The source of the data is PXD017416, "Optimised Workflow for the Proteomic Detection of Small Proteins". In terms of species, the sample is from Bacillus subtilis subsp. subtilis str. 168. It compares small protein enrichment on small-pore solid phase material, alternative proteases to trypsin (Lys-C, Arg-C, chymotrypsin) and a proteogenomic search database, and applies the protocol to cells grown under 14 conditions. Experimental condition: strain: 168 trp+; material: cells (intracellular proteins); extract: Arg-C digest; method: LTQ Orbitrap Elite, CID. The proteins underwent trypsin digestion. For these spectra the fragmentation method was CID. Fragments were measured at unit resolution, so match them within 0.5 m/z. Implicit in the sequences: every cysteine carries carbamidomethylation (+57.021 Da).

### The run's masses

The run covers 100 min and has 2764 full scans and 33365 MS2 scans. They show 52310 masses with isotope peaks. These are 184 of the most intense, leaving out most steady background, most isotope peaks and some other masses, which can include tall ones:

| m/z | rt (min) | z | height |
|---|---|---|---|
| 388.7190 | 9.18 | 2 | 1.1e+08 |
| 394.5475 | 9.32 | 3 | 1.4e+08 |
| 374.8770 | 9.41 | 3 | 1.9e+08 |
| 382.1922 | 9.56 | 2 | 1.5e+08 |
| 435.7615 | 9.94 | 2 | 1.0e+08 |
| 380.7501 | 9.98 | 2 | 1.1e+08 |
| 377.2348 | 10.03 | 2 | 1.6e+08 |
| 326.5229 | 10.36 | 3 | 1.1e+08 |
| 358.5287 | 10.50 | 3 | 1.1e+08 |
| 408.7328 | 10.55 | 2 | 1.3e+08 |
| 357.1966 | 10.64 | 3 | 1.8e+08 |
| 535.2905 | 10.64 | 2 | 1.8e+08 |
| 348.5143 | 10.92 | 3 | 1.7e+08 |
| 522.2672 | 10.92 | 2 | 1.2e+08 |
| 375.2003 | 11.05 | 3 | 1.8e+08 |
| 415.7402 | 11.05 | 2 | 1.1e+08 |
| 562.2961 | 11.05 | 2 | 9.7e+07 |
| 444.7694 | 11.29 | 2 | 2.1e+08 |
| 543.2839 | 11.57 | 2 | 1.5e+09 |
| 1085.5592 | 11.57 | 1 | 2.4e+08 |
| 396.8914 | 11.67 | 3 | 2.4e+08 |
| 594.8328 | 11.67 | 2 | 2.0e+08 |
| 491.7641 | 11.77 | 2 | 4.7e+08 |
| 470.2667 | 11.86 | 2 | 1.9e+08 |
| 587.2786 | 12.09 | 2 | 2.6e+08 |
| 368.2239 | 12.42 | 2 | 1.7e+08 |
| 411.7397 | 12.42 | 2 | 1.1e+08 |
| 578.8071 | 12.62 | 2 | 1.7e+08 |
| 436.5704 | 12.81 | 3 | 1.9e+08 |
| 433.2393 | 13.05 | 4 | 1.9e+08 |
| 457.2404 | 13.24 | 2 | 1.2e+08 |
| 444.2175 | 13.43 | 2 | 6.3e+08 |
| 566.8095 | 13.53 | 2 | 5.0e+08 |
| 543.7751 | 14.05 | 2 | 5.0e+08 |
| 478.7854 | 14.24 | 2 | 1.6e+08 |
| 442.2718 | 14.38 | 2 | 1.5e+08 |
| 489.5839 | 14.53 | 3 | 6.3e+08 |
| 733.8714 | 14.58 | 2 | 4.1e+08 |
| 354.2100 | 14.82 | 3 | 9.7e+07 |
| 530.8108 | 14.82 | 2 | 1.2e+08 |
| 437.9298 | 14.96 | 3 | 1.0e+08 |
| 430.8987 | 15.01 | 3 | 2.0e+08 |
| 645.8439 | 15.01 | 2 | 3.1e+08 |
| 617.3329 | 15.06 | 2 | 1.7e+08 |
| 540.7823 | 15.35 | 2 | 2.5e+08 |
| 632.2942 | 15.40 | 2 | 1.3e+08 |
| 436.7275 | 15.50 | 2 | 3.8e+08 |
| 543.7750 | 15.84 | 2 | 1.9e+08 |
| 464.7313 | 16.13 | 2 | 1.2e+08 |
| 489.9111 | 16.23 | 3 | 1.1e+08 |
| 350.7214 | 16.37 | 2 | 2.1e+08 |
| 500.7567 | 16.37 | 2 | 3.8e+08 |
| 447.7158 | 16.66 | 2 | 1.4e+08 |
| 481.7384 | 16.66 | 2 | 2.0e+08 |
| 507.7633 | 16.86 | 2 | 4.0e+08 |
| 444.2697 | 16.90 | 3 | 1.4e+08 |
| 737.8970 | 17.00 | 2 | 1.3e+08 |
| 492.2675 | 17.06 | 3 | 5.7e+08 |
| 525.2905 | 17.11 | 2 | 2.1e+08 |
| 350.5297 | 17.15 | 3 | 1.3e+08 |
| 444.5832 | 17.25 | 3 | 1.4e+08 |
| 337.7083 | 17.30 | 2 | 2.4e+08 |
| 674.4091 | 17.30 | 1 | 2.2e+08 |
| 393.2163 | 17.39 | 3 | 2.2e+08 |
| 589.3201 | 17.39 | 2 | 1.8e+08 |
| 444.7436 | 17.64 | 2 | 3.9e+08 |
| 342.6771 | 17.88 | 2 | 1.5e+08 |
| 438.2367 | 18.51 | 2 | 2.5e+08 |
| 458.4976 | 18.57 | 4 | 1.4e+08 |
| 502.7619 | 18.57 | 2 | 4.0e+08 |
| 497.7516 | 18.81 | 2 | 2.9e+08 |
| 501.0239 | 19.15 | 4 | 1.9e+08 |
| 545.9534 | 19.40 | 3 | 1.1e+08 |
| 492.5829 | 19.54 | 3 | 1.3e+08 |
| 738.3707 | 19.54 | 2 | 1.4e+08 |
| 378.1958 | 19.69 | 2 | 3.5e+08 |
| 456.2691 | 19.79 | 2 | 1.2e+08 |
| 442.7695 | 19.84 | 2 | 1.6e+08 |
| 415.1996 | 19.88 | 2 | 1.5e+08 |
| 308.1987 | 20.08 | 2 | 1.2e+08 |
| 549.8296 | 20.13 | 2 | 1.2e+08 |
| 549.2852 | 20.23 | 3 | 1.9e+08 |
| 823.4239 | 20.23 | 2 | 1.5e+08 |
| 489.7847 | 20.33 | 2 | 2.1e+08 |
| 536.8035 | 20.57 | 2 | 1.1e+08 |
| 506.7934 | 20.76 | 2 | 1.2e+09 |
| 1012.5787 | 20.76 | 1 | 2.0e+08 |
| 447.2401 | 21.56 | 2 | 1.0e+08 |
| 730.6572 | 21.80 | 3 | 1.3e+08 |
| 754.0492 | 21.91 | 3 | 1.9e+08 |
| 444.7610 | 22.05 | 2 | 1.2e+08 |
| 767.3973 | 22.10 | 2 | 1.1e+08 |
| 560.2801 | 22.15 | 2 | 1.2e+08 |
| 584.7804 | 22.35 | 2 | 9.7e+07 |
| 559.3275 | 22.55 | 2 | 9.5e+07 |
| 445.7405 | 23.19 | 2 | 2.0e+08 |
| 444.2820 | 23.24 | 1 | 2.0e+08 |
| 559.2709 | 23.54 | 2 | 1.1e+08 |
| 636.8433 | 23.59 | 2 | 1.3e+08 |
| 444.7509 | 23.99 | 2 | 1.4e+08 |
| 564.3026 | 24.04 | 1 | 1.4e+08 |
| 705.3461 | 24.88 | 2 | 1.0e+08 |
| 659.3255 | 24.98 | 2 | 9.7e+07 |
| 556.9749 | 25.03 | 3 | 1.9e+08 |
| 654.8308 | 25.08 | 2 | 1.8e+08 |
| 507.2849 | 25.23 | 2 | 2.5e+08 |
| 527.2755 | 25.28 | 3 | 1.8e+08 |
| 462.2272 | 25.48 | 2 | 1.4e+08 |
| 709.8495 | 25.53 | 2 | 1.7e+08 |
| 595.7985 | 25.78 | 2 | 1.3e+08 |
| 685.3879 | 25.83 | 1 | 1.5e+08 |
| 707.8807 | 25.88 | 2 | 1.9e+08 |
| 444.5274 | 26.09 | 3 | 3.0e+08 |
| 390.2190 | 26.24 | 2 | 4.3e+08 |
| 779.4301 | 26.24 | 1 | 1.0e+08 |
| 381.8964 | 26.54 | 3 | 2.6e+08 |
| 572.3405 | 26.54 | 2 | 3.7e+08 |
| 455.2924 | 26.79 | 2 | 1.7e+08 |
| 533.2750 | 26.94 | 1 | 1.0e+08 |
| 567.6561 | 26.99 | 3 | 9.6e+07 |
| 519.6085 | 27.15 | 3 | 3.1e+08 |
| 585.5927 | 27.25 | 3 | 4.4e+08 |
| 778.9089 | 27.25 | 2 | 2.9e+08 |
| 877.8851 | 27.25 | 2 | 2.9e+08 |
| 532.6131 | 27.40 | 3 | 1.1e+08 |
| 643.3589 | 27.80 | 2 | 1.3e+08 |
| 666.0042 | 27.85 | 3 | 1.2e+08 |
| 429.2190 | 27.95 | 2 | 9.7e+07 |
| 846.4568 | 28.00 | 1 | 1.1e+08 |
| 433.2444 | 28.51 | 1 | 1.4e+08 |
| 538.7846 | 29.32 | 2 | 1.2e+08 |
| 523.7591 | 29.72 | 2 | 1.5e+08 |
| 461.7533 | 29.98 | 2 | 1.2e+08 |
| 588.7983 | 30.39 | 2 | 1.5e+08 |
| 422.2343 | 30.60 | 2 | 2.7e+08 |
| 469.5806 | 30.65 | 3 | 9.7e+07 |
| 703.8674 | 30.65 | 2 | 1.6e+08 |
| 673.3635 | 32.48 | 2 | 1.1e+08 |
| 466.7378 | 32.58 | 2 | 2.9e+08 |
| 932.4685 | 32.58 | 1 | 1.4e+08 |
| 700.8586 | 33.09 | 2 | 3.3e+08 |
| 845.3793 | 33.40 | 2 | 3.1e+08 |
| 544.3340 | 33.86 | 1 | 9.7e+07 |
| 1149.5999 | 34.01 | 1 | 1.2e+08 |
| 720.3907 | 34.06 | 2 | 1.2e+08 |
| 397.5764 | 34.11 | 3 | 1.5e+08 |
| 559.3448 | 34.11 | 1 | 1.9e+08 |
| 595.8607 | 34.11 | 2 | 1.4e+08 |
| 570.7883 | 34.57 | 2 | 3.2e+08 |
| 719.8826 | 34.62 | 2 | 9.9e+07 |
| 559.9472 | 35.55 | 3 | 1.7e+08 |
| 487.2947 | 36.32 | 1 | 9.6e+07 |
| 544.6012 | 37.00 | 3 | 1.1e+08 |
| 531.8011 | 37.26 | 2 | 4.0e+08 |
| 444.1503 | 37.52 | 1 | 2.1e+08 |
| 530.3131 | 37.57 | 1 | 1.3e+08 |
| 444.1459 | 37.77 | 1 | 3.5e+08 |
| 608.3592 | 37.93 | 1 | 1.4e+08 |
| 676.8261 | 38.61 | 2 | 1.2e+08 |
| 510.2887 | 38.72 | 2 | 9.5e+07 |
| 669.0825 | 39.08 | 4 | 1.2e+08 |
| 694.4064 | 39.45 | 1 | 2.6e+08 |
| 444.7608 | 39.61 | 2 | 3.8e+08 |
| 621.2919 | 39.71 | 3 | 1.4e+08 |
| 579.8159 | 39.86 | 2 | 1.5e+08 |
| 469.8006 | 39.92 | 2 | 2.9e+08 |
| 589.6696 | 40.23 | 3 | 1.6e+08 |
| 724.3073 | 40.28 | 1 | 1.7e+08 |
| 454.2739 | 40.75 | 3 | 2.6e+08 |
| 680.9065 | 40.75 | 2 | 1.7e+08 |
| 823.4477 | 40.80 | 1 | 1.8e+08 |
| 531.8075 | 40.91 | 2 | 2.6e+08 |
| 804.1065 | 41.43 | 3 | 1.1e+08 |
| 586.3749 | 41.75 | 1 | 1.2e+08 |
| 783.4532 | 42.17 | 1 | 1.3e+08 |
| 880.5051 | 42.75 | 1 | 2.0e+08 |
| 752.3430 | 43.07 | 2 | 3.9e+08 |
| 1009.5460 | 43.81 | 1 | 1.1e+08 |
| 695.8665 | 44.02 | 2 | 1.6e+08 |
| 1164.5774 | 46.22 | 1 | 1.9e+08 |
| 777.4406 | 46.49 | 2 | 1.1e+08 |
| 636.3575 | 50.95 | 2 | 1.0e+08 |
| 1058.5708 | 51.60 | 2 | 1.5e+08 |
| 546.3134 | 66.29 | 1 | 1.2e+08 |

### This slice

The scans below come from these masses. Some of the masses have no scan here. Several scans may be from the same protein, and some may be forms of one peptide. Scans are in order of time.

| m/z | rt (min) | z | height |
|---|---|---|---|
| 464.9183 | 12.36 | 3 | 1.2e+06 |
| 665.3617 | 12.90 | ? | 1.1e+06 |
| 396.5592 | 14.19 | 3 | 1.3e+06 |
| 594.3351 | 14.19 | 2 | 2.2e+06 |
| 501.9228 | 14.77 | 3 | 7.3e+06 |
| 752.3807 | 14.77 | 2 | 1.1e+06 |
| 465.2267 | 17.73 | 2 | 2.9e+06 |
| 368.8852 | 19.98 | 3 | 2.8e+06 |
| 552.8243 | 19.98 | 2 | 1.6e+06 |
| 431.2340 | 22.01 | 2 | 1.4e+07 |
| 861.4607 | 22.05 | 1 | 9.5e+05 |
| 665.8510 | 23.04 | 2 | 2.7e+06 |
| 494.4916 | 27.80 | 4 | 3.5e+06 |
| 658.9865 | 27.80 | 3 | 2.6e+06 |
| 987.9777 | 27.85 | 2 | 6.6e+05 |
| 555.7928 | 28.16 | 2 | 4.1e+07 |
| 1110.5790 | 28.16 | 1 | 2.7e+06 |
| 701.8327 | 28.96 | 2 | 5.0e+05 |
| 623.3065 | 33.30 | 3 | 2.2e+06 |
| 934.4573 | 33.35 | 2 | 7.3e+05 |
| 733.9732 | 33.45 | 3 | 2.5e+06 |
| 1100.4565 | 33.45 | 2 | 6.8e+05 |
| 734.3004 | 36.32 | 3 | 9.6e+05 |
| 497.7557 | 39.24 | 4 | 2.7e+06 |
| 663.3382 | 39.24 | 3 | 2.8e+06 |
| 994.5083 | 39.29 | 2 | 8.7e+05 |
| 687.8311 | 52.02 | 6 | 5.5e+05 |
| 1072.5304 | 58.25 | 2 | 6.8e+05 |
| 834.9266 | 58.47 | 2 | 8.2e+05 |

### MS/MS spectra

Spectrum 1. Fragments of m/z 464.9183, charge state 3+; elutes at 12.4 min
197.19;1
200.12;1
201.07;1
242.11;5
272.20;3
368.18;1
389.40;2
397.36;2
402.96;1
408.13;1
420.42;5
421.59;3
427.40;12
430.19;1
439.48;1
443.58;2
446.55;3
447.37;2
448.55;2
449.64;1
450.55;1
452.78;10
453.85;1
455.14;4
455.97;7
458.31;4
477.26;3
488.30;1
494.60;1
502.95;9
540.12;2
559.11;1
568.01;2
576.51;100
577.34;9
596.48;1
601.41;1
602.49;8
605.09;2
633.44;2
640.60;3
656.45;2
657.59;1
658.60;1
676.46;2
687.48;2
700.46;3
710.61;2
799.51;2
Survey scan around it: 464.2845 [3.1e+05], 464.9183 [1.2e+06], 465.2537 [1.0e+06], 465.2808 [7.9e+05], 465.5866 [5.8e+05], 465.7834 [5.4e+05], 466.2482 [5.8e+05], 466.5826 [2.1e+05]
Fragment ions: 477.26 y4, 605.09 y5 +Q, 676.46 y6 +A, 502.95 y9^2 +AEK, 576.51 y10^2 +F, 640.60 y11^2 +K, 427.40 y11^3, 242.11 b2 +IK, 700.46 b6-NH3
Best hit: IKFAEKAQAACR, 99%

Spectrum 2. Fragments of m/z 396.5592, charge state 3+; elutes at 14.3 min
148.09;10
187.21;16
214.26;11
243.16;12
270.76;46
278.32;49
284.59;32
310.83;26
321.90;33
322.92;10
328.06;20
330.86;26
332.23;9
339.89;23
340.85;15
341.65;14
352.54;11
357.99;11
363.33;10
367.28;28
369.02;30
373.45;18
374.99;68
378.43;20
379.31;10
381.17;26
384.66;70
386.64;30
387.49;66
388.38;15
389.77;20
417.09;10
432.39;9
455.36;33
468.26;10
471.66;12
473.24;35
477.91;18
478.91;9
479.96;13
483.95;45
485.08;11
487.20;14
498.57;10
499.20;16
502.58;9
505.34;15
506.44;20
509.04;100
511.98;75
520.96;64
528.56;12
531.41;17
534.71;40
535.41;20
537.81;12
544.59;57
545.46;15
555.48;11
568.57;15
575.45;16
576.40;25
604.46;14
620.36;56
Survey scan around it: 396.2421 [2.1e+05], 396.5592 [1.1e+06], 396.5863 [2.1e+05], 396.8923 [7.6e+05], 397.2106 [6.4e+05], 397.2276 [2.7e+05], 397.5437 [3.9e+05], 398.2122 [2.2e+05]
Fragment ions: 367.28 y6^2, 455.36 b5, 386.64 b8^2 +TSE
Best hit: VANGLTSERLK, 95%

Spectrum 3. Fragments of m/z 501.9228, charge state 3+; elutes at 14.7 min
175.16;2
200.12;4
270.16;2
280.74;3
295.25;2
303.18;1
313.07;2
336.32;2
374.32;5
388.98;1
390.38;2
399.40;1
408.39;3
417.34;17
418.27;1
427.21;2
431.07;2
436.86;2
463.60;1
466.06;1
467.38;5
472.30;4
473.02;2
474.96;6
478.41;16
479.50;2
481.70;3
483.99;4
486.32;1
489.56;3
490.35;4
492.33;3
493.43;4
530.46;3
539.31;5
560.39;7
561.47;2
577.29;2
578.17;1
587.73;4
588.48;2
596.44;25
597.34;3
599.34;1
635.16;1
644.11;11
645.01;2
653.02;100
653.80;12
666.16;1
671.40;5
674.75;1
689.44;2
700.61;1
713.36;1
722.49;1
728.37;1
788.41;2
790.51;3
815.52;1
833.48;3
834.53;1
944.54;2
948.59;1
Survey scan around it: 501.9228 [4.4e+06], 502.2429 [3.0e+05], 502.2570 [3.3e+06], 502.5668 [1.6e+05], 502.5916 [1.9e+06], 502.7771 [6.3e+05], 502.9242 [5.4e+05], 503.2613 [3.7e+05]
Fragment ions: 374.32 y3 +AKR, 560.39 y4 +W, 280.74 y4^2, 833.48 y7 +GSE, 417.34 y7^2, 474.96 y8^2 +D, 596.44 y10^2 +NE, 653.02 y11^2 +L, 478.41 y12^3 +K, 200.12 b2 +AK, 530.46 y9-H2O^2, 644.11 y11-H2O^2, 561.47 y4+i, 834.53 y7+i
Best hit: AKLNEDGSEWAKR, 99%

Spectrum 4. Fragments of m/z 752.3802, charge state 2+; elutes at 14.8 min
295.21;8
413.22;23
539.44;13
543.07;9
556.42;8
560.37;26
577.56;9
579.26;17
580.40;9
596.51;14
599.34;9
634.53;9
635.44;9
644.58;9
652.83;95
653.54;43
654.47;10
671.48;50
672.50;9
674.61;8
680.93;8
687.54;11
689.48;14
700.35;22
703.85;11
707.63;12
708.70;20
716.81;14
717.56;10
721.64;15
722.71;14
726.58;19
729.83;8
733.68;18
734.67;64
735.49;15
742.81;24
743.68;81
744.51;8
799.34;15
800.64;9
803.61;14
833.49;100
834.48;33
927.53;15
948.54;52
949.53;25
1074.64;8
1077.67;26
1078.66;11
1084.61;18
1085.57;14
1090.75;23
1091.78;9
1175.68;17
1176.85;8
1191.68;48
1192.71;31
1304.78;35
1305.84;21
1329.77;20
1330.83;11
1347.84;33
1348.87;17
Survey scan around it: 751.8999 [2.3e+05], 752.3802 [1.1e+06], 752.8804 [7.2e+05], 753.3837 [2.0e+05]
Same neutral mass as scan 3, in a different charge state and at about the same time. Recurring here: scan 3's y4, y7, y10^2 and y11^2.
Fragment ions: 560.37 y4, 689.48 y5 +E, 833.49 y7 +GS, 948.54 y8 +D, 1077.67 y9 +E, 1191.68 y10 +N, 596.51 y10^2, 1304.78 y11 +L, 652.83 y11^2, 556.42 b5, 671.48 b6 +D, 1329.77 b12, 295.21 b3-H2O, 539.44 b5-NH3, 927.53 b9-NH3, 743.68 precursor-H2O^2, 834.48 y7+i, 949.53 y8+i, 1078.66 y9+i, 1192.71 y10+i, 1305.84 y11+i, 1330.83 b12+i
Best hit: AKLNEDGSEWAKR, 99%

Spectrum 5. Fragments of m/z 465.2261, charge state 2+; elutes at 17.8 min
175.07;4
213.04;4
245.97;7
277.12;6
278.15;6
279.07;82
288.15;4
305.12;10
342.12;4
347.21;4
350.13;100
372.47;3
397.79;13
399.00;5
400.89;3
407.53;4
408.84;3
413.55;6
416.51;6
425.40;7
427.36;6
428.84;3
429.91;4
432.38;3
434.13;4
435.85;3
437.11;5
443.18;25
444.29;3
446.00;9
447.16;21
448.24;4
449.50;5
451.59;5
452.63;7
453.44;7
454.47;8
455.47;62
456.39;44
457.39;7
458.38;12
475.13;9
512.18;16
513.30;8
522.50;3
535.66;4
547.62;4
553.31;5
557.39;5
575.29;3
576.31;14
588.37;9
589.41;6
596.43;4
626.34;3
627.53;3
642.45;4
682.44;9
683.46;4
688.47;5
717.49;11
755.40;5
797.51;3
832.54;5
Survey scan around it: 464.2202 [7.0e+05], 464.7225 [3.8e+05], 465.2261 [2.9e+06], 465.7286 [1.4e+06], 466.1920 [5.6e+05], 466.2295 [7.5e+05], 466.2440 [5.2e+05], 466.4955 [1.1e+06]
Fragment ions: 175.07 y1 +R, 475.13 y3 +YH, 588.37 y4 +L, 717.49 y5 +E, 832.54 y6 +D, 213.04 b2 +PD, 342.12 b3 +E, 455.47 b4 +L, 755.40 b6 +YH, 458.38 y3-NH3
Best hit: PDELYHR, 90%

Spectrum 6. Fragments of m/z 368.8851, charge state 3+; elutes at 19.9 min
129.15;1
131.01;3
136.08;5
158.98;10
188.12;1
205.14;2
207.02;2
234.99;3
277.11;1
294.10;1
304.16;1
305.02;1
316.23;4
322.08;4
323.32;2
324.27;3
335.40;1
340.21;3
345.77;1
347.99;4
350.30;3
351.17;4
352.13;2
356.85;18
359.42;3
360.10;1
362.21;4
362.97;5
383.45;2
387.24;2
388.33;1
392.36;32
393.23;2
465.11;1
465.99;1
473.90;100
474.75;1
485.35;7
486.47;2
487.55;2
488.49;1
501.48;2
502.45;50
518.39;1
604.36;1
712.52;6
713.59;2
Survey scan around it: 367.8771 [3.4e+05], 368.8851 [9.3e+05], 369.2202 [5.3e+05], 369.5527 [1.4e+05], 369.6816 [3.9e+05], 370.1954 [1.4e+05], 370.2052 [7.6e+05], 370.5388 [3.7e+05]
Fragment ions: 501.48 y4, 712.52 y6 +PN, 356.85 y6^2, 392.36 y7^2 +A, 473.90 y8^2 +Y, 502.45 y9^2 +G, 158.98 b2 +TG, 322.08 b3 +Y, 359.42 b7^2, 350.30 b7-H2O^2, 362.97 precursor-H2O^3, 136.08 imm Y, 713.59 y6+i
Best hit: TGYAPNLKIK, 99%

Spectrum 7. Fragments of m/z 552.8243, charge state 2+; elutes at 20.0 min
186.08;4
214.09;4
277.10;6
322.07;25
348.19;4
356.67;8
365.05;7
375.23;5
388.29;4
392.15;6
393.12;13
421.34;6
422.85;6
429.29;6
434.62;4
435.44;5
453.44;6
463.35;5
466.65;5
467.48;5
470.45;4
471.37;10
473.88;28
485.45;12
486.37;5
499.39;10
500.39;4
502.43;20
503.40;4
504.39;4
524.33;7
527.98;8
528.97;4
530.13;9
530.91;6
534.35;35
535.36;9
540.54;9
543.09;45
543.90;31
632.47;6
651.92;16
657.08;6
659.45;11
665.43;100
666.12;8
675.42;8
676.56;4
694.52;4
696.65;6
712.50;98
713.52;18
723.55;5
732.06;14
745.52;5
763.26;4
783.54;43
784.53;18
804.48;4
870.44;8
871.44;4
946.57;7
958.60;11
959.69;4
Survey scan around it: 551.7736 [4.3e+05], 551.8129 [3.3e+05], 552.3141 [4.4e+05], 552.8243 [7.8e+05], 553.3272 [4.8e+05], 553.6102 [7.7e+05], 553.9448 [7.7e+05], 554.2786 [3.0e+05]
The same neutral mass as scan 6, in a different charge state and at about the same time. Recurring here: that scan's b3, y6, y8^2 and y9^2.
Fragment ions: 388.29 y3 +KIK, 712.50 y6 +PNL, 783.54 y7 +A, 946.57 y8 +Y, 473.88 y8^2, 502.43 y9^2 +G, 322.07 b3 +TGY, 393.12 b4 +A, 958.60 b9, 694.52 y6-H2O, 375.23 b4-H2O, 713.52 y6+i, 784.53 y7+i, 959.69 b9+i
Best hit: TGYAPNLKIK, 99%

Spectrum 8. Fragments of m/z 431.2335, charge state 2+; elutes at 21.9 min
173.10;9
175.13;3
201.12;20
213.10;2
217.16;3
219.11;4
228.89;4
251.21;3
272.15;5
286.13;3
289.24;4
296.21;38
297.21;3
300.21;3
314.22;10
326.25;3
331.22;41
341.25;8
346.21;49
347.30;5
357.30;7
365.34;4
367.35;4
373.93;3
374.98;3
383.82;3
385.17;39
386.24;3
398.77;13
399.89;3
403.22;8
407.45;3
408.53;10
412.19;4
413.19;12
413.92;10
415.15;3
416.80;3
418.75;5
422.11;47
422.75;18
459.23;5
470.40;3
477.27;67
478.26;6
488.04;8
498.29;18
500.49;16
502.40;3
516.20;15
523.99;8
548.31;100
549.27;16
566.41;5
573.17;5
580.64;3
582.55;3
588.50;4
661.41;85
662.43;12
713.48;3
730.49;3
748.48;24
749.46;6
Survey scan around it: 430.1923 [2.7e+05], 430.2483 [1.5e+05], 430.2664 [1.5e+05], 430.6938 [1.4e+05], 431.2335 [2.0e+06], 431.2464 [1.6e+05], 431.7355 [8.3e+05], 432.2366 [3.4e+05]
Fragment ions: 175.13 y1 +R, 289.24 y2 +N, 346.21 y3 +G, 477.27 y4 +M, 548.31 y5 +A, 661.41 y6 +I, 331.22 y6^2, 748.48 y7 +S, 201.12 b2 +IS, 314.22 b3 +I, 385.17 b4 +A, 516.20 b5 +M, 272.15 y2-NH3, 730.49 y7-H2O, 296.21 b3-H2O, 367.35 b4-H2O, 498.29 b5-H2O, 173.10 a2, 357.30 a4, 422.11 precursor-H2O^2, 386.24 b4+i, 478.26 y4+i, 549.27 y5+i, 662.43 y6+i, 749.46 y7+i
Best hit: ISIAMGNR, 99%

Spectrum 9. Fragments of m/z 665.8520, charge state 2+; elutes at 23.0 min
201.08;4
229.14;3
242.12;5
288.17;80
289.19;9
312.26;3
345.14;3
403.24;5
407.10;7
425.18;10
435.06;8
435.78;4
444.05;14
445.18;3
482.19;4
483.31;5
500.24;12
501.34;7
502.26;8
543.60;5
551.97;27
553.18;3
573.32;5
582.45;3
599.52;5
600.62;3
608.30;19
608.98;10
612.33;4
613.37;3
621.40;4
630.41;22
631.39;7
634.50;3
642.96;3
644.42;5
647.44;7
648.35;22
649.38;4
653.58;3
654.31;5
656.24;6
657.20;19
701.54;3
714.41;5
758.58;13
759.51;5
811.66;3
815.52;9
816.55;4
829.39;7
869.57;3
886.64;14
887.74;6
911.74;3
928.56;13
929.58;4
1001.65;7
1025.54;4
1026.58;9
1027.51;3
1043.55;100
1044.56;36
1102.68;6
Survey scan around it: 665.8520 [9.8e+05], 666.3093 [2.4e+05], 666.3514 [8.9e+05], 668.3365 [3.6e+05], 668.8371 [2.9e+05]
Fragment ions: 288.17 y2 +IR, 403.24 y3 +D, 502.26 y4 +V, 630.41 y5 +Q, 758.58 y6 +K, 886.64 y7 +Q, 444.05 y7^2, 1001.65 y8 +D, 1102.68 y9 +T, 551.97 y9^2, 608.30 y10^2 +I, 229.14 b2 +DI, 573.32 b5 +TDQ, 701.54 b6 +K, 829.39 b7 +Q, 928.56 b8 +V, 1043.55 b9 +D, 612.33 y5-H2O, 869.57 y7-NH3, 435.06 y7-H2O^2, 312.26 b3-H2O, 1025.54 b9-H2O, 1026.58 b9-NH3, 201.08 a2, 657.20 precursor-H2O^2, 631.39 y5+i, 759.51 y6+i, 887.74 y7+i, 929.58 b8+i, 1027.51 b9-NH3+i, 1044.56 b9+i
Best hit: DITDQKQVDIR, 99%

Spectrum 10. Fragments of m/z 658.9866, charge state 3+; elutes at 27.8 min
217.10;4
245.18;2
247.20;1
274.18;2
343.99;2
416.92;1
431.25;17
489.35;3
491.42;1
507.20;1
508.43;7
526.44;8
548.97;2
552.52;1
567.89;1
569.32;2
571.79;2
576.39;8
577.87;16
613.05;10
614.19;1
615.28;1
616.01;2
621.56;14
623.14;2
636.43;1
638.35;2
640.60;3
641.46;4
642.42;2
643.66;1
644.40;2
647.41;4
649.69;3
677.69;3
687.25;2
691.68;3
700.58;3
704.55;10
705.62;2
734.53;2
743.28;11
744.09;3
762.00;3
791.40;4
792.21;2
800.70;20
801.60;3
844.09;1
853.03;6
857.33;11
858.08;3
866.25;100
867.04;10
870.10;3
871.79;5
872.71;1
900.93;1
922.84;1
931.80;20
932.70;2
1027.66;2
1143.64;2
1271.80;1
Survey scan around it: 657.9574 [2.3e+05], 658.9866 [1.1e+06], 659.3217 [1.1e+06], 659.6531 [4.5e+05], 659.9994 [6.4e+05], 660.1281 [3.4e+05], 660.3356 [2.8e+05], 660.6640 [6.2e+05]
Fragment ions: 489.35 y4, 576.39 y5 +S, 704.55 y6 +Q, 548.97 y9^2 +YTK, 613.05 y10^2 +K, 677.69 y11^2 +E, 743.28 y12^2 +M, 800.70 y13^2 +D, 866.25 y14^2 +M, 577.87 y14^3, 931.80 y15^2 +M, 621.56 y15^3, 700.58 b11^2, 791.40 y13-H2O^2, 431.25 b7-H2O^2, 217.10 a2, 857.33 y14-H2O^2 or y14-NH3^2, 705.62 y6+i
Best hit: IMMDMEKYTKQSSINR, 99%

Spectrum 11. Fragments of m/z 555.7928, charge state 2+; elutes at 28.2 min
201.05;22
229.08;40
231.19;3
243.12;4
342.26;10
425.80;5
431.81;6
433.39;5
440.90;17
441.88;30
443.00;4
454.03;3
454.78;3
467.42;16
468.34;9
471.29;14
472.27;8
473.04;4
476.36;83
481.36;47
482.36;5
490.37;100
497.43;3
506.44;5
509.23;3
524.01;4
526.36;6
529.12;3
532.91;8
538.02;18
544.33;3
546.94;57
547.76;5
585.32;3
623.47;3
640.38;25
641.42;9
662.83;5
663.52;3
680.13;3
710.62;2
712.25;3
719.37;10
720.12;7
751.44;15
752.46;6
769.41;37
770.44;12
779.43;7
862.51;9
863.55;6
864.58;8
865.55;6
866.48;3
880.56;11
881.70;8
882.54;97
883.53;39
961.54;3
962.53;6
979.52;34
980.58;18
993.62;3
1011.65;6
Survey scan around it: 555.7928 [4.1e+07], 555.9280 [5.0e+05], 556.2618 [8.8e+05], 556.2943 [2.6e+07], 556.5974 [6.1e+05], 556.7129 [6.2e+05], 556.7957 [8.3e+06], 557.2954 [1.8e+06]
Fragment ions: 231.19 y2 +VL, 526.36 y5 +GHT, 640.38 y6 +N, 769.41 y7 +E, 882.54 y8 +L, 441.88 y8^2, 1011.65 y9 +E, 506.44 y9^2, 229.08 b2 +VE, 342.26 b3 +L, 471.29 b4 +E, 585.32 b5 +N, 779.43 b7 +GH, 880.56 b8 +T, 440.90 b8^2, 979.52 b9 +V, 490.37 b9^2, 864.58 y8-H2O, 993.62 y9-H2O, 862.51 b8-H2O, 961.54 b9-H2O, 962.53 b9-NH3, 201.05 a2, 751.44 y7-H2O or a7, 546.94 precursor-H2O^2, 641.42 y6+i, 770.44 y7+i, 883.53 y8+i, 980.58 b9+i
Best hit: VELENGHTVL, 99%

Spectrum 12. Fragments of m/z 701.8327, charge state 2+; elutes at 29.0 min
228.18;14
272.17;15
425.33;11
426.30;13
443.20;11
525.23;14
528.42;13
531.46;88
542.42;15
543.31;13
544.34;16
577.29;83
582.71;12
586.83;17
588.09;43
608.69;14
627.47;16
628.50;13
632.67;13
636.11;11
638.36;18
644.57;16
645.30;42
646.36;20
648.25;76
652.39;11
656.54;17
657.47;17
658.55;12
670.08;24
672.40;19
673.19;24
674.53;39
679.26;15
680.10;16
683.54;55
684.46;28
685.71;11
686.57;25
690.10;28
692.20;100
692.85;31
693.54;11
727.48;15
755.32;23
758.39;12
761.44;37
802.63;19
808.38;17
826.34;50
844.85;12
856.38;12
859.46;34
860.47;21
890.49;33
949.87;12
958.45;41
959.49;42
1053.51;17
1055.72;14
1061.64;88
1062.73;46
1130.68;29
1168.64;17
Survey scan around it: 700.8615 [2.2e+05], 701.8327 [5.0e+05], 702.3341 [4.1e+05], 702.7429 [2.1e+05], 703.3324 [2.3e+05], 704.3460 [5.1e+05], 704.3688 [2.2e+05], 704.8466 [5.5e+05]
Fragment ions: 577.29 y5, 648.25 y6 +A, 761.44 y7 +I, 890.49 y8 +E, 1053.51 y9 +Y, 652.39 y11^2 +SY, 755.32 b6, 826.34 b7 +A, 808.38 b7-H2O, 692.85 precursor-H2O^2
Best hit: VSYYEIAPEGM(+15.99)K, 99%

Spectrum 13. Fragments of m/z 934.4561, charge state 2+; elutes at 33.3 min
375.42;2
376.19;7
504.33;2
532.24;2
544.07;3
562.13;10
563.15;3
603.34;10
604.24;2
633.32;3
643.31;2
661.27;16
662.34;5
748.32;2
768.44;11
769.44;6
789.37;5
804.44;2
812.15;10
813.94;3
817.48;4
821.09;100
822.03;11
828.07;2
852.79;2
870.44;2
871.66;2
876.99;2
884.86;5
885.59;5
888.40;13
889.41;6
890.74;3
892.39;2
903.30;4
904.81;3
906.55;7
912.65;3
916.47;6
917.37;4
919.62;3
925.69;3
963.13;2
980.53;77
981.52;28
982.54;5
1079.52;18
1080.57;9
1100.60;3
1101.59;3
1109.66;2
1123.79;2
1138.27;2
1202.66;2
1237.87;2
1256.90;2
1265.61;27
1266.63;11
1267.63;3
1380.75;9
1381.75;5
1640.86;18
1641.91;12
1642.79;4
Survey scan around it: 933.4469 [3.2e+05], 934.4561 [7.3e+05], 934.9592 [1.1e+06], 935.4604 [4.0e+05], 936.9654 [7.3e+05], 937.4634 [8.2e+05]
Fragment ions: 504.33 y4, 768.44 y6 +YT, 980.53 y8 +PD, 1079.52 y9 +V, 1265.61 y11 +GE, 633.32 y11^2, 1380.75 y12 +D, 1640.86 y14 +PY, 821.09 y14^2, 884.86 y15^2 +K, 603.34 b5, 789.37 b7 +GE, 888.40 b8 +V, 1100.60 b10 +PD, 812.15 y14-H2O^2, 643.31 b6-NH3, 870.44 b8-H2O, 925.69 precursor-H2O^2, 604.24 b5+i, 769.44 y6+i, 889.41 b8+i, 981.52 y8+i, 1080.57 y9+i, 1101.59 b10+i, 1266.63 y11+i, 1381.75 y12+i, 1641.91 y14+i
Best hit: VKPYDGEVPDYTESLR, 99%

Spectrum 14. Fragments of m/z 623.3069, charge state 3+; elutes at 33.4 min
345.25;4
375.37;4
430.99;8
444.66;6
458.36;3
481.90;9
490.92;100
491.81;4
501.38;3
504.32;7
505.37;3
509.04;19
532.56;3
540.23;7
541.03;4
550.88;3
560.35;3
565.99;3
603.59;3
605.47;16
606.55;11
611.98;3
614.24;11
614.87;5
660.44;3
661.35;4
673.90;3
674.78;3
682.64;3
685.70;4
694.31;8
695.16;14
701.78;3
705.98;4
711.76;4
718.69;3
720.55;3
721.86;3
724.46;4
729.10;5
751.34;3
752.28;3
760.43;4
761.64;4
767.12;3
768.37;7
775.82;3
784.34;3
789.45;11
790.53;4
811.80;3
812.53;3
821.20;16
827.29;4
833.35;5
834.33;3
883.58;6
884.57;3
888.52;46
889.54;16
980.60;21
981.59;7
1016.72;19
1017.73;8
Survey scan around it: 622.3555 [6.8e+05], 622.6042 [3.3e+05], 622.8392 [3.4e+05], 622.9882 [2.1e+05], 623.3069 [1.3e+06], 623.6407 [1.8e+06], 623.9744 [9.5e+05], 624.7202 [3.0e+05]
The same neutral mass as scan 13, at another charge and at about the same time. Shared peaks include that scan's b7, b8, y4, y6, y8 and y14^2.
Fragment ions: 375.37 y3 +SLR, 504.32 y4 +E, 605.47 y5 +T, 768.37 y6 +Y, 883.58 y7 +D, 980.60 y8 +P, 490.92 y8^2, 821.20 y14^2, 660.44 b6, 789.45 b7 +E, 888.52 b8 +V, 481.90 y8-H2O^2, 505.37 y4+i, 790.53 b7+i, 884.57 y7+i, 889.54 b8+i, 981.59 y8+i
Best hit: VKPYDGEVPDYTESLR, 99%

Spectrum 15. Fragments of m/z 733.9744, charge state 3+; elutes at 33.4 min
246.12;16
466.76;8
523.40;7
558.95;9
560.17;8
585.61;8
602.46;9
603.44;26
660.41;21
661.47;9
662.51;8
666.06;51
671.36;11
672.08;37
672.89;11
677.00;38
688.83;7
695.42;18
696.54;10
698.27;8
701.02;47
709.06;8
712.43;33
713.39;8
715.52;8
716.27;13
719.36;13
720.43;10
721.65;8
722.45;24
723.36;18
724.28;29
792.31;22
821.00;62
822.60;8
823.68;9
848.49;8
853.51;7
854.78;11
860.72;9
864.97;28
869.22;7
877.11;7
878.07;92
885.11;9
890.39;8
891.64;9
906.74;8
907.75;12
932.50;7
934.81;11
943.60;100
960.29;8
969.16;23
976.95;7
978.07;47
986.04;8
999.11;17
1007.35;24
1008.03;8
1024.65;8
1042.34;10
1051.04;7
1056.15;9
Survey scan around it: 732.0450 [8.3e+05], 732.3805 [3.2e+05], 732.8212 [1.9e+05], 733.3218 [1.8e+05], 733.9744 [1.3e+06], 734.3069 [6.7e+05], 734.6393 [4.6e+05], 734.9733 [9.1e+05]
Fragment ions: 246.12 y2 +AR, 932.50 y8, 466.76 y8^2, 523.40 y9^2 +I, 603.44 y10^2 +C, 677.00 y11^2 +F, 712.43 y12^2 +A, 792.31 y13^2 +C, 821.00 y14^2 +G, 878.07 y15^2 +N, 943.60 y16^2 +M, 1007.35 y17^2 +Q, 672.08 y17^3, 1051.04 y18^2 +S, 701.02 y18^3, 848.49 b8, 877.11 b15^2, 978.07 b17^2 +SD
Best hit: VSQMNGCAFCIDMHTSDAR, 99%

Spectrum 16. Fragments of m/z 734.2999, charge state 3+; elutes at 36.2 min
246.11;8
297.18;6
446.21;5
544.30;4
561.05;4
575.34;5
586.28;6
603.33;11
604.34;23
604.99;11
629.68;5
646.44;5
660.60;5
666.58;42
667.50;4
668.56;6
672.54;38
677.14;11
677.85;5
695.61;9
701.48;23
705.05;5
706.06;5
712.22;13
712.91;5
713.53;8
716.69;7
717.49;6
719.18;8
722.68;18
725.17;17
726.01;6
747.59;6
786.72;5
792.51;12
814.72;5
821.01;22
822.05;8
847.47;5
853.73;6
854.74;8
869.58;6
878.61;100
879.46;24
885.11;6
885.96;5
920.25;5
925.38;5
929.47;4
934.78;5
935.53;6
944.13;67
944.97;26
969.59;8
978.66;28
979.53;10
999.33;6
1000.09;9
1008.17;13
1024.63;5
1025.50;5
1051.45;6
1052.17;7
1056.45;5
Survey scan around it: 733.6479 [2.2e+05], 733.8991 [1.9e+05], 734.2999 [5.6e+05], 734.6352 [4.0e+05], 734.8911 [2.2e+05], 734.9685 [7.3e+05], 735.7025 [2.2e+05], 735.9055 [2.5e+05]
Against scan 15, this peptide measures about 0.98 Da heavier. Recurring here: scan 15's y10^2, y11^2, y12^2, y13^2, y14^2, y17^3, y18^2 and y18^3.
Fragment ions: 246.11 y2 +AR, 603.33 y10^2, 677.14 y11^2 +F, 712.22 y12^2 +A, 792.51 y13^2 +C, 821.01 y14^2 +G, 878.61 y15^2 +N(+0.98), 944.13 y16^2 +M, 1008.17 y17^2 +Q, 672.54 y17^3, 1051.45 y18^2 +S, 701.48 y18^3, 446.21 b4, 978.66 b17^2, 297.18 b3-H2O
Best hit: VSQMN(+0.98)GCAFCIDMHTSDAR, 98%

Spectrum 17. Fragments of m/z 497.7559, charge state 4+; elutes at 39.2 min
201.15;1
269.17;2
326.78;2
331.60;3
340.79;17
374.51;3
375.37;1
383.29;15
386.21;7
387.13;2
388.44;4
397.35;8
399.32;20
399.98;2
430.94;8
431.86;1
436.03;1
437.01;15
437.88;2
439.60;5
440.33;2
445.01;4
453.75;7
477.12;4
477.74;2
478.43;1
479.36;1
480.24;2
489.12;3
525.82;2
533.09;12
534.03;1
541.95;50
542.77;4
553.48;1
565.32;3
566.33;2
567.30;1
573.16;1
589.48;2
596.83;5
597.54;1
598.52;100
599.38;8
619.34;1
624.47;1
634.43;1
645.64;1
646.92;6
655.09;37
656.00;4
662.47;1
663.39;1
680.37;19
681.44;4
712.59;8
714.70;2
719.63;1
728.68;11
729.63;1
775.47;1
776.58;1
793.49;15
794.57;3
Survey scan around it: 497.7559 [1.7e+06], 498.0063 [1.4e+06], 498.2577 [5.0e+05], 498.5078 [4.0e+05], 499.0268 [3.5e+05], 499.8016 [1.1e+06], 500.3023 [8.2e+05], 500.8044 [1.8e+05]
Fragment ions: 386.21 y3 +NRP, 541.95 y8^2, 598.52 y9^2 +L, 399.32 y9^3, 655.09 y10^2 +I, 437.01 y10^3, 712.59 y11^2 +D, 565.32 b5, 680.37 b6 +D, 340.79 b6^2, 793.49 b7 +I, 397.35 b7^2, 453.75 b8^2 +L, 646.92 b11^2 +EKE, 728.68 b12^2 +Y, 533.09 y4 or y8-H2O^2, 387.13 y3+i, 681.44 b6+i, 794.57 b7+i
Best hit: SLHNLDILEKEYFNRP, 99%

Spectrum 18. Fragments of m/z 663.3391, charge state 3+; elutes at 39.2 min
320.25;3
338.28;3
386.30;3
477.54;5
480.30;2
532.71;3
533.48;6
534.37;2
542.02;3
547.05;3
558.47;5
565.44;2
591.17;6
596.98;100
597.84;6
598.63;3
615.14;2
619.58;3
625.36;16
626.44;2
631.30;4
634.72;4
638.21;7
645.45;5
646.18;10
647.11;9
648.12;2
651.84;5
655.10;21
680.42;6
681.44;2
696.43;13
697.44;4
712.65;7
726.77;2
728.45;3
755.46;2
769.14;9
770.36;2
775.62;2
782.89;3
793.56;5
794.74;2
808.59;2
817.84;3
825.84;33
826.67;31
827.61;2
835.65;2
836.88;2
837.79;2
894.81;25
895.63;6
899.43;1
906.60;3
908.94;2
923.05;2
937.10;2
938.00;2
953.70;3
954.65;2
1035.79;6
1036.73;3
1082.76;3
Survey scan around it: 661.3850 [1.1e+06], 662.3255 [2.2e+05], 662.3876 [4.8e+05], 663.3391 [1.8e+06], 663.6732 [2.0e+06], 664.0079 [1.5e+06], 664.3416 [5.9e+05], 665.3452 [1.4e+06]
The same neutral mass as scan 17, in a different charge state and at about the same time. The peaks in common include that scan's b5, b6, b7, y3, y8^2, y10^2 and y11^2.
Fragment ions: 386.30 y3 +NRP, 533.48 y4 +F, 696.43 y5 +Y, 953.70 y7 +KE, 1082.76 y8 +E, 542.02 y8^2, 655.10 y10^2 +IL, 712.65 y11^2 +D, 769.14 y12^2 +L, 894.81 y14^2 +HN, 596.98 y14^3, 338.28 b3 +SLH, 565.44 b5 +NL, 680.42 b6 +D, 793.56 b7 +I, 906.60 b8 +L, 1035.79 b9 +E, 937.10 b15^2, 625.36 b15^3, 646.18 y10-H2O^2, 825.84 y13^2 or y6, 534.37 y4+i, 681.44 b6+i, 697.44 y5+i, 794.74 b7+i, 954.65 y7+i, 1036.73 b9+i
Best hit: SLHNLDILEKEYFNRP, 99%

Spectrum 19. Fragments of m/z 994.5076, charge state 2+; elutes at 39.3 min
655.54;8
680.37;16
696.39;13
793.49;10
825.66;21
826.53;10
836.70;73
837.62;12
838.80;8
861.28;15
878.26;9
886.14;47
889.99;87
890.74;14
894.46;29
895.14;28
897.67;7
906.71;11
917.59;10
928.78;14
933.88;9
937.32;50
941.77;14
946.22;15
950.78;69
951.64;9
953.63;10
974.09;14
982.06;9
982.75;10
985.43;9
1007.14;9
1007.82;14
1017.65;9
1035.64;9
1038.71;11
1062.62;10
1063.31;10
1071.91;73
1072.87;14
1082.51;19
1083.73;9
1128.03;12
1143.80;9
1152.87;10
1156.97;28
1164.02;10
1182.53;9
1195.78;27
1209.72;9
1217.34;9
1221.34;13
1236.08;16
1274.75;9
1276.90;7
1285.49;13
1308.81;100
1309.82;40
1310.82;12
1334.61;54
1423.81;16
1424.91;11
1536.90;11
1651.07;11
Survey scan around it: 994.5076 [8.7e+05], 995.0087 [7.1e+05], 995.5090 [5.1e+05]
Same neutral mass as scan 18, in a different charge state and at about the same time. Shared peaks include that scan's b6, b7, b8, b9, b15^2, y5, y7 and y8.
Fragment ions: 696.39 y5, 825.66 y6 +E, 953.63 y7 +K, 1082.51 y8 +E, 1195.78 y9 +L, 1308.81 y10 +I, 1423.81 y11 +D, 1536.90 y12 +L, 1651.07 y13 +N, 680.37 b6, 793.49 b7 +I, 906.71 b8 +L, 1035.64 b9 +E, 937.32 b15^2, 1017.65 b9-H2O, 1274.75 b11-H2O, 826.53 y6+i, 1309.82 y10+i, 1424.91 y11+i
Best hit: SLHNLDILEKEYFNRP, 99%

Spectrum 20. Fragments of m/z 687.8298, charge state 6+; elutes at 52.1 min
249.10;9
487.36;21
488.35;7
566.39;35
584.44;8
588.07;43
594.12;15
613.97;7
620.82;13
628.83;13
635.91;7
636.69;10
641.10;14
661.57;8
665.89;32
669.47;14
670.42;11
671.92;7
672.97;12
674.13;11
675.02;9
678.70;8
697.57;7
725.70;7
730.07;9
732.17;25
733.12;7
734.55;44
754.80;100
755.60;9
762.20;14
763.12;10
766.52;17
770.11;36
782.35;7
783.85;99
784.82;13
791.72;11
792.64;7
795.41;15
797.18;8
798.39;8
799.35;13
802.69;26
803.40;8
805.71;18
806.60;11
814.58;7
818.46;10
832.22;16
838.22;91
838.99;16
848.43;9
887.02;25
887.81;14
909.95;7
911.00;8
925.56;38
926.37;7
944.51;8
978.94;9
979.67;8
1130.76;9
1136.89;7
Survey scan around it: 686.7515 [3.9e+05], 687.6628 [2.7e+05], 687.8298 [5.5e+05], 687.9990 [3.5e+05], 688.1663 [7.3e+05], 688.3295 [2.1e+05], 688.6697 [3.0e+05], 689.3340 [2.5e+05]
Fragment ions: 487.36 y4, 814.58 y7 +TLI, 641.10 y11^2, 697.57 y12^2 +L, 762.20 y13^2 +E, 818.46 y14^2 +L, 754.80 y20^3, 783.85 y21^3 +S, 838.22 y22^3 +Y, 925.56 y24^3 +DF, 944.51 b7, 909.95 b22^3, 249.10 a2, 805.71 b12^2 or b19^3, 887.02 b13^2 or y23^3, 978.94 b15^2 or y25^3, 488.35 y4+i
Best hit: IYCLHAWNECDFYSPEEKAALELSEHITLIPSKR with an M+2 precursor, 70% / IYCLHAWN(+0.98)ECDFYSPEEKAALELSEHITLIPSKR with an M+1 precursor, 30%
A deamidated peptide is hard to tell from a heavier isotope of the unmodified one.

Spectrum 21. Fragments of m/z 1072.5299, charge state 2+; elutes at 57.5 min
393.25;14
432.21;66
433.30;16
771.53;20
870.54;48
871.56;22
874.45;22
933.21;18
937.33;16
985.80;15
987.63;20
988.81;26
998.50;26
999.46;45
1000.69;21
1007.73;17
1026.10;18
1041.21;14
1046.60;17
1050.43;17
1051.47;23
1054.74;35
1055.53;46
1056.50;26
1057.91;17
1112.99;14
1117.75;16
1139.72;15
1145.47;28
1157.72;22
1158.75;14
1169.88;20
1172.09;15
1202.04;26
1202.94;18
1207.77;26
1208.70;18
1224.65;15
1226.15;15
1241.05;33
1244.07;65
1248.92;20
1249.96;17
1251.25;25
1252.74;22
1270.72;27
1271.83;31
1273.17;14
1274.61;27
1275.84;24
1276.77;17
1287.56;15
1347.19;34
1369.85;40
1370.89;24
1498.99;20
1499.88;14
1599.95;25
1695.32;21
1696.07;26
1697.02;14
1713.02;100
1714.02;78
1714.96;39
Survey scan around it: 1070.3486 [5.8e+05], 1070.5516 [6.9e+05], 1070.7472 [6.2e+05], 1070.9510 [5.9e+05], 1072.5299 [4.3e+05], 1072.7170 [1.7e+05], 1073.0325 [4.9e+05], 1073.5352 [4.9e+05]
Fragment ions: 432.21 y4, 874.45 y8, 987.63 y9 +I, 1145.47 y11 +GT, 1274.61 y12 +E, 1714.96 y16, 771.53 b7, 870.54 b8 +V, 999.46 b9 +E, 1157.72 b11 +GT, 1270.72 b12 +I, 1369.85 b13 +V, 1498.99 b14 +E, 1599.95 b15 +T, 1713.02 b16 +L, 1139.72 b11-H2O, 1252.74 b12-H2O, 1696.07 b16-NH3, 433.30 y4+i, 871.56 b8+i, 1158.75 b11+i, 1370.89 b13+i, 1499.88 b14+i, 1697.02 b16-NH3+i, 1714.02 b16+i
Best hit: AKDDVIEVEGTIVETLPNAM, 99%

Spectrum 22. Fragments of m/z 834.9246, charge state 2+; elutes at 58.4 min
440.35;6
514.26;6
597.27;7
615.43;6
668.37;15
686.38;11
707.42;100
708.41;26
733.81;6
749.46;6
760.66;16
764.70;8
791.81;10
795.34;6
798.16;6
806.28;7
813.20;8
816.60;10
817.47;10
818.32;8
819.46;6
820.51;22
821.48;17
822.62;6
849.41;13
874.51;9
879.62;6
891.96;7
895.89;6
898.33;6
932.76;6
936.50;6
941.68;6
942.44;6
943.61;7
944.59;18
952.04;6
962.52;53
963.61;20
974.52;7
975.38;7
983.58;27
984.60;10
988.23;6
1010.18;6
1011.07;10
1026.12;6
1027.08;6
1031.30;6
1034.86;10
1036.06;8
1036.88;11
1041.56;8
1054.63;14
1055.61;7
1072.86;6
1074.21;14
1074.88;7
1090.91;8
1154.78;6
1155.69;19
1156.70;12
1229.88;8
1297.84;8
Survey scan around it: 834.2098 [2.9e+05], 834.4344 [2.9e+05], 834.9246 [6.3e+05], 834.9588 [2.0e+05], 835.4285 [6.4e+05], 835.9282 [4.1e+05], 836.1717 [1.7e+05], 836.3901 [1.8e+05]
Fragment ions: 820.51 y7, 962.52 y9 +AA, 1297.84 y12 +TFS, 849.41 b8, 874.51 y8-NH3, 707.42 y6 or b6, 963.61 y9+i
Best hit: QDKTFSAALKM(+15.99)NNGK, 30%

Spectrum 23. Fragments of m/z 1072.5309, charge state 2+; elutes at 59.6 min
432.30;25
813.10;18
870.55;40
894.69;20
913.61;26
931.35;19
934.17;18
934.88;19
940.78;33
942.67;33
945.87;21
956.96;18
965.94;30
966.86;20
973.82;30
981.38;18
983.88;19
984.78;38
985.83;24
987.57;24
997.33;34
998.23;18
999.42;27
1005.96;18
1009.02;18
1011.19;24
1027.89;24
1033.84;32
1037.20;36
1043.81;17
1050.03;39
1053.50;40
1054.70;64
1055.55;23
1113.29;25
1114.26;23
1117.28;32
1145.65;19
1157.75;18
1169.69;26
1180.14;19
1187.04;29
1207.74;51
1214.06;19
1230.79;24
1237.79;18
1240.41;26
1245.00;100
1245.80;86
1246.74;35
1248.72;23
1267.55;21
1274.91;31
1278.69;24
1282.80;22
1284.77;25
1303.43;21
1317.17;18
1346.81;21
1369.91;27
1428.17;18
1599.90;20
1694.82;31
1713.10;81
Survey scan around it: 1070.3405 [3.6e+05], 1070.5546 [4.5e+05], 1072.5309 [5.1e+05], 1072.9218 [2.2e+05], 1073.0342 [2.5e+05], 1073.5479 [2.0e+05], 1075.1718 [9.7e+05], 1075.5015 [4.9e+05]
Same precursor as scan 21, but 2 min later. Shared peaks include scan 21's b11, b13, b15, b16, y4, y9, y11 and y12.
Fragment ions: 432.30 y4, 987.57 y9, 1145.65 y11 +GT, 1274.91 y12 +E, 1037.20 y19^2, 870.55 b8, 999.42 b9 +E, 1157.75 b11 +GT, 1369.91 b13 +IV, 1599.90 b15 +ET, 1713.10 b16 +L
Best hit: AKDDVIEVEGTIVETLPNAM, 85%

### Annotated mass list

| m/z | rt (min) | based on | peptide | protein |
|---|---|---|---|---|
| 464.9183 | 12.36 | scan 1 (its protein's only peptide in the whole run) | IKFAEKAQAACR | thiE (rests on one peptide) |
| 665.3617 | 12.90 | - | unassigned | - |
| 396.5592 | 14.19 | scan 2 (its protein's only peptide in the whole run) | VANGLTSERLK | DNA-directed DNA polymerase (A0AAP1E469) (rests on one peptide) |
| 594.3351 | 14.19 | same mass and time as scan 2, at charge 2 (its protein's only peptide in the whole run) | VANGLTSERLK | DNA-directed DNA polymerase (A0AAP1E469) (rests on one peptide) |
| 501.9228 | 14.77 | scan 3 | AKLNEDGSEWAKR | kapB |
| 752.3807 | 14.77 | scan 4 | AKLNEDGSEWAKR | kapB |
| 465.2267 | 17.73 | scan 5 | PDELYHR | ydfG |
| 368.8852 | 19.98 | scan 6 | TGYAPNLKIK | ymfM |
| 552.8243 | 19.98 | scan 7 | TGYAPNLKIK | ymfM |
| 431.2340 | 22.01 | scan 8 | ISIAMGNR | ydfG |
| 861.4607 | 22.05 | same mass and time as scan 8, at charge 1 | ISIAMGNR | ydfG |
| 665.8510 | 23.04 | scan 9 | DITDQKQVDIR | ymfM |
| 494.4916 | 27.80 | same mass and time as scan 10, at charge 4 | IMMDMEKYTKQSSINR | ydfG |
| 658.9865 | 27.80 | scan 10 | IMMDMEKYTKQSSINR | ydfG |
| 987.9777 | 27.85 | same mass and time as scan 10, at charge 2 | IMMDMEKYTKQSSINR | ydfG |
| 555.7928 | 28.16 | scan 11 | VELENGHTVL | infA |
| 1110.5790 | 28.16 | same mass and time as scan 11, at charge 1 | VELENGHTVL | infA |
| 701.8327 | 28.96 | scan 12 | VSYYEIAPEGM(+15.99)K | ydfG |
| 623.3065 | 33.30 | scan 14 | VKPYDGEVPDYTESLR | kapB |
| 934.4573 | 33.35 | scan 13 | VKPYDGEVPDYTESLR | kapB |
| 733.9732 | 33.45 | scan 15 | VSQMNGCAFCIDMHTSDAR | ydfG |
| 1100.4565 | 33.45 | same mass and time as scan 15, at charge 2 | VSQMNGCAFCIDMHTSDAR | ydfG |
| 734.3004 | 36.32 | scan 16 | VSQMN(+0.98)GCAFCIDMHTSDAR | ydfG |
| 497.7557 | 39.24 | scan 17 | SLHNLDILEKEYFNRP | kapB |
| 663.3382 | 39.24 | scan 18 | SLHNLDILEKEYFNRP | kapB |
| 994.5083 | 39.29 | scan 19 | SLHNLDILEKEYFNRP | kapB |
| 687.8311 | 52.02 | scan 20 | IYCLHAWNECDFYSPEEKAALELSEHITLIPSKR with an M+2 precursor (uncertain) | ydfG |
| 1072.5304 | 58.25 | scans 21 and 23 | AKDDVIEVEGTIVETLPNAM | infA |
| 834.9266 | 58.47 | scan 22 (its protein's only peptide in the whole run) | QDKTFSAALKM(+15.99)NNGK (only a guess) | DNA topoisomerase (A0A8I2BAG8), if the peptide is right (rests on one peptide) |

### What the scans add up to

- Scans 3, 4, 13, 14, 17, 18 and 19: 3 peptides of Kinase-associated lipoprotein B (kapB, Q08429). These scans cover residues 77-92 and 100-128 of its 128 residues.
- Scans 5, 8, 10, 12, 15, 16 and 20: 6 peptides of Uncharacterized protein YdfG (ydfG, P96684). These scans cover residues 5-32, 42-60, 69-102, 104-110 and 136-143 of its 147 residues.
- Scans 6, 7 and 9: 2 peptides of Uncharacterized membrane protein YmfM (ymfM, O31771). These scans cover residues 237-257 of its 288 residues.
- Scans 11, 21 and 23: 2 peptides of Translation initiation factor IF-1 (infA, P20458). These scans cover residues 2-21 and 24-33 of its 72 residues.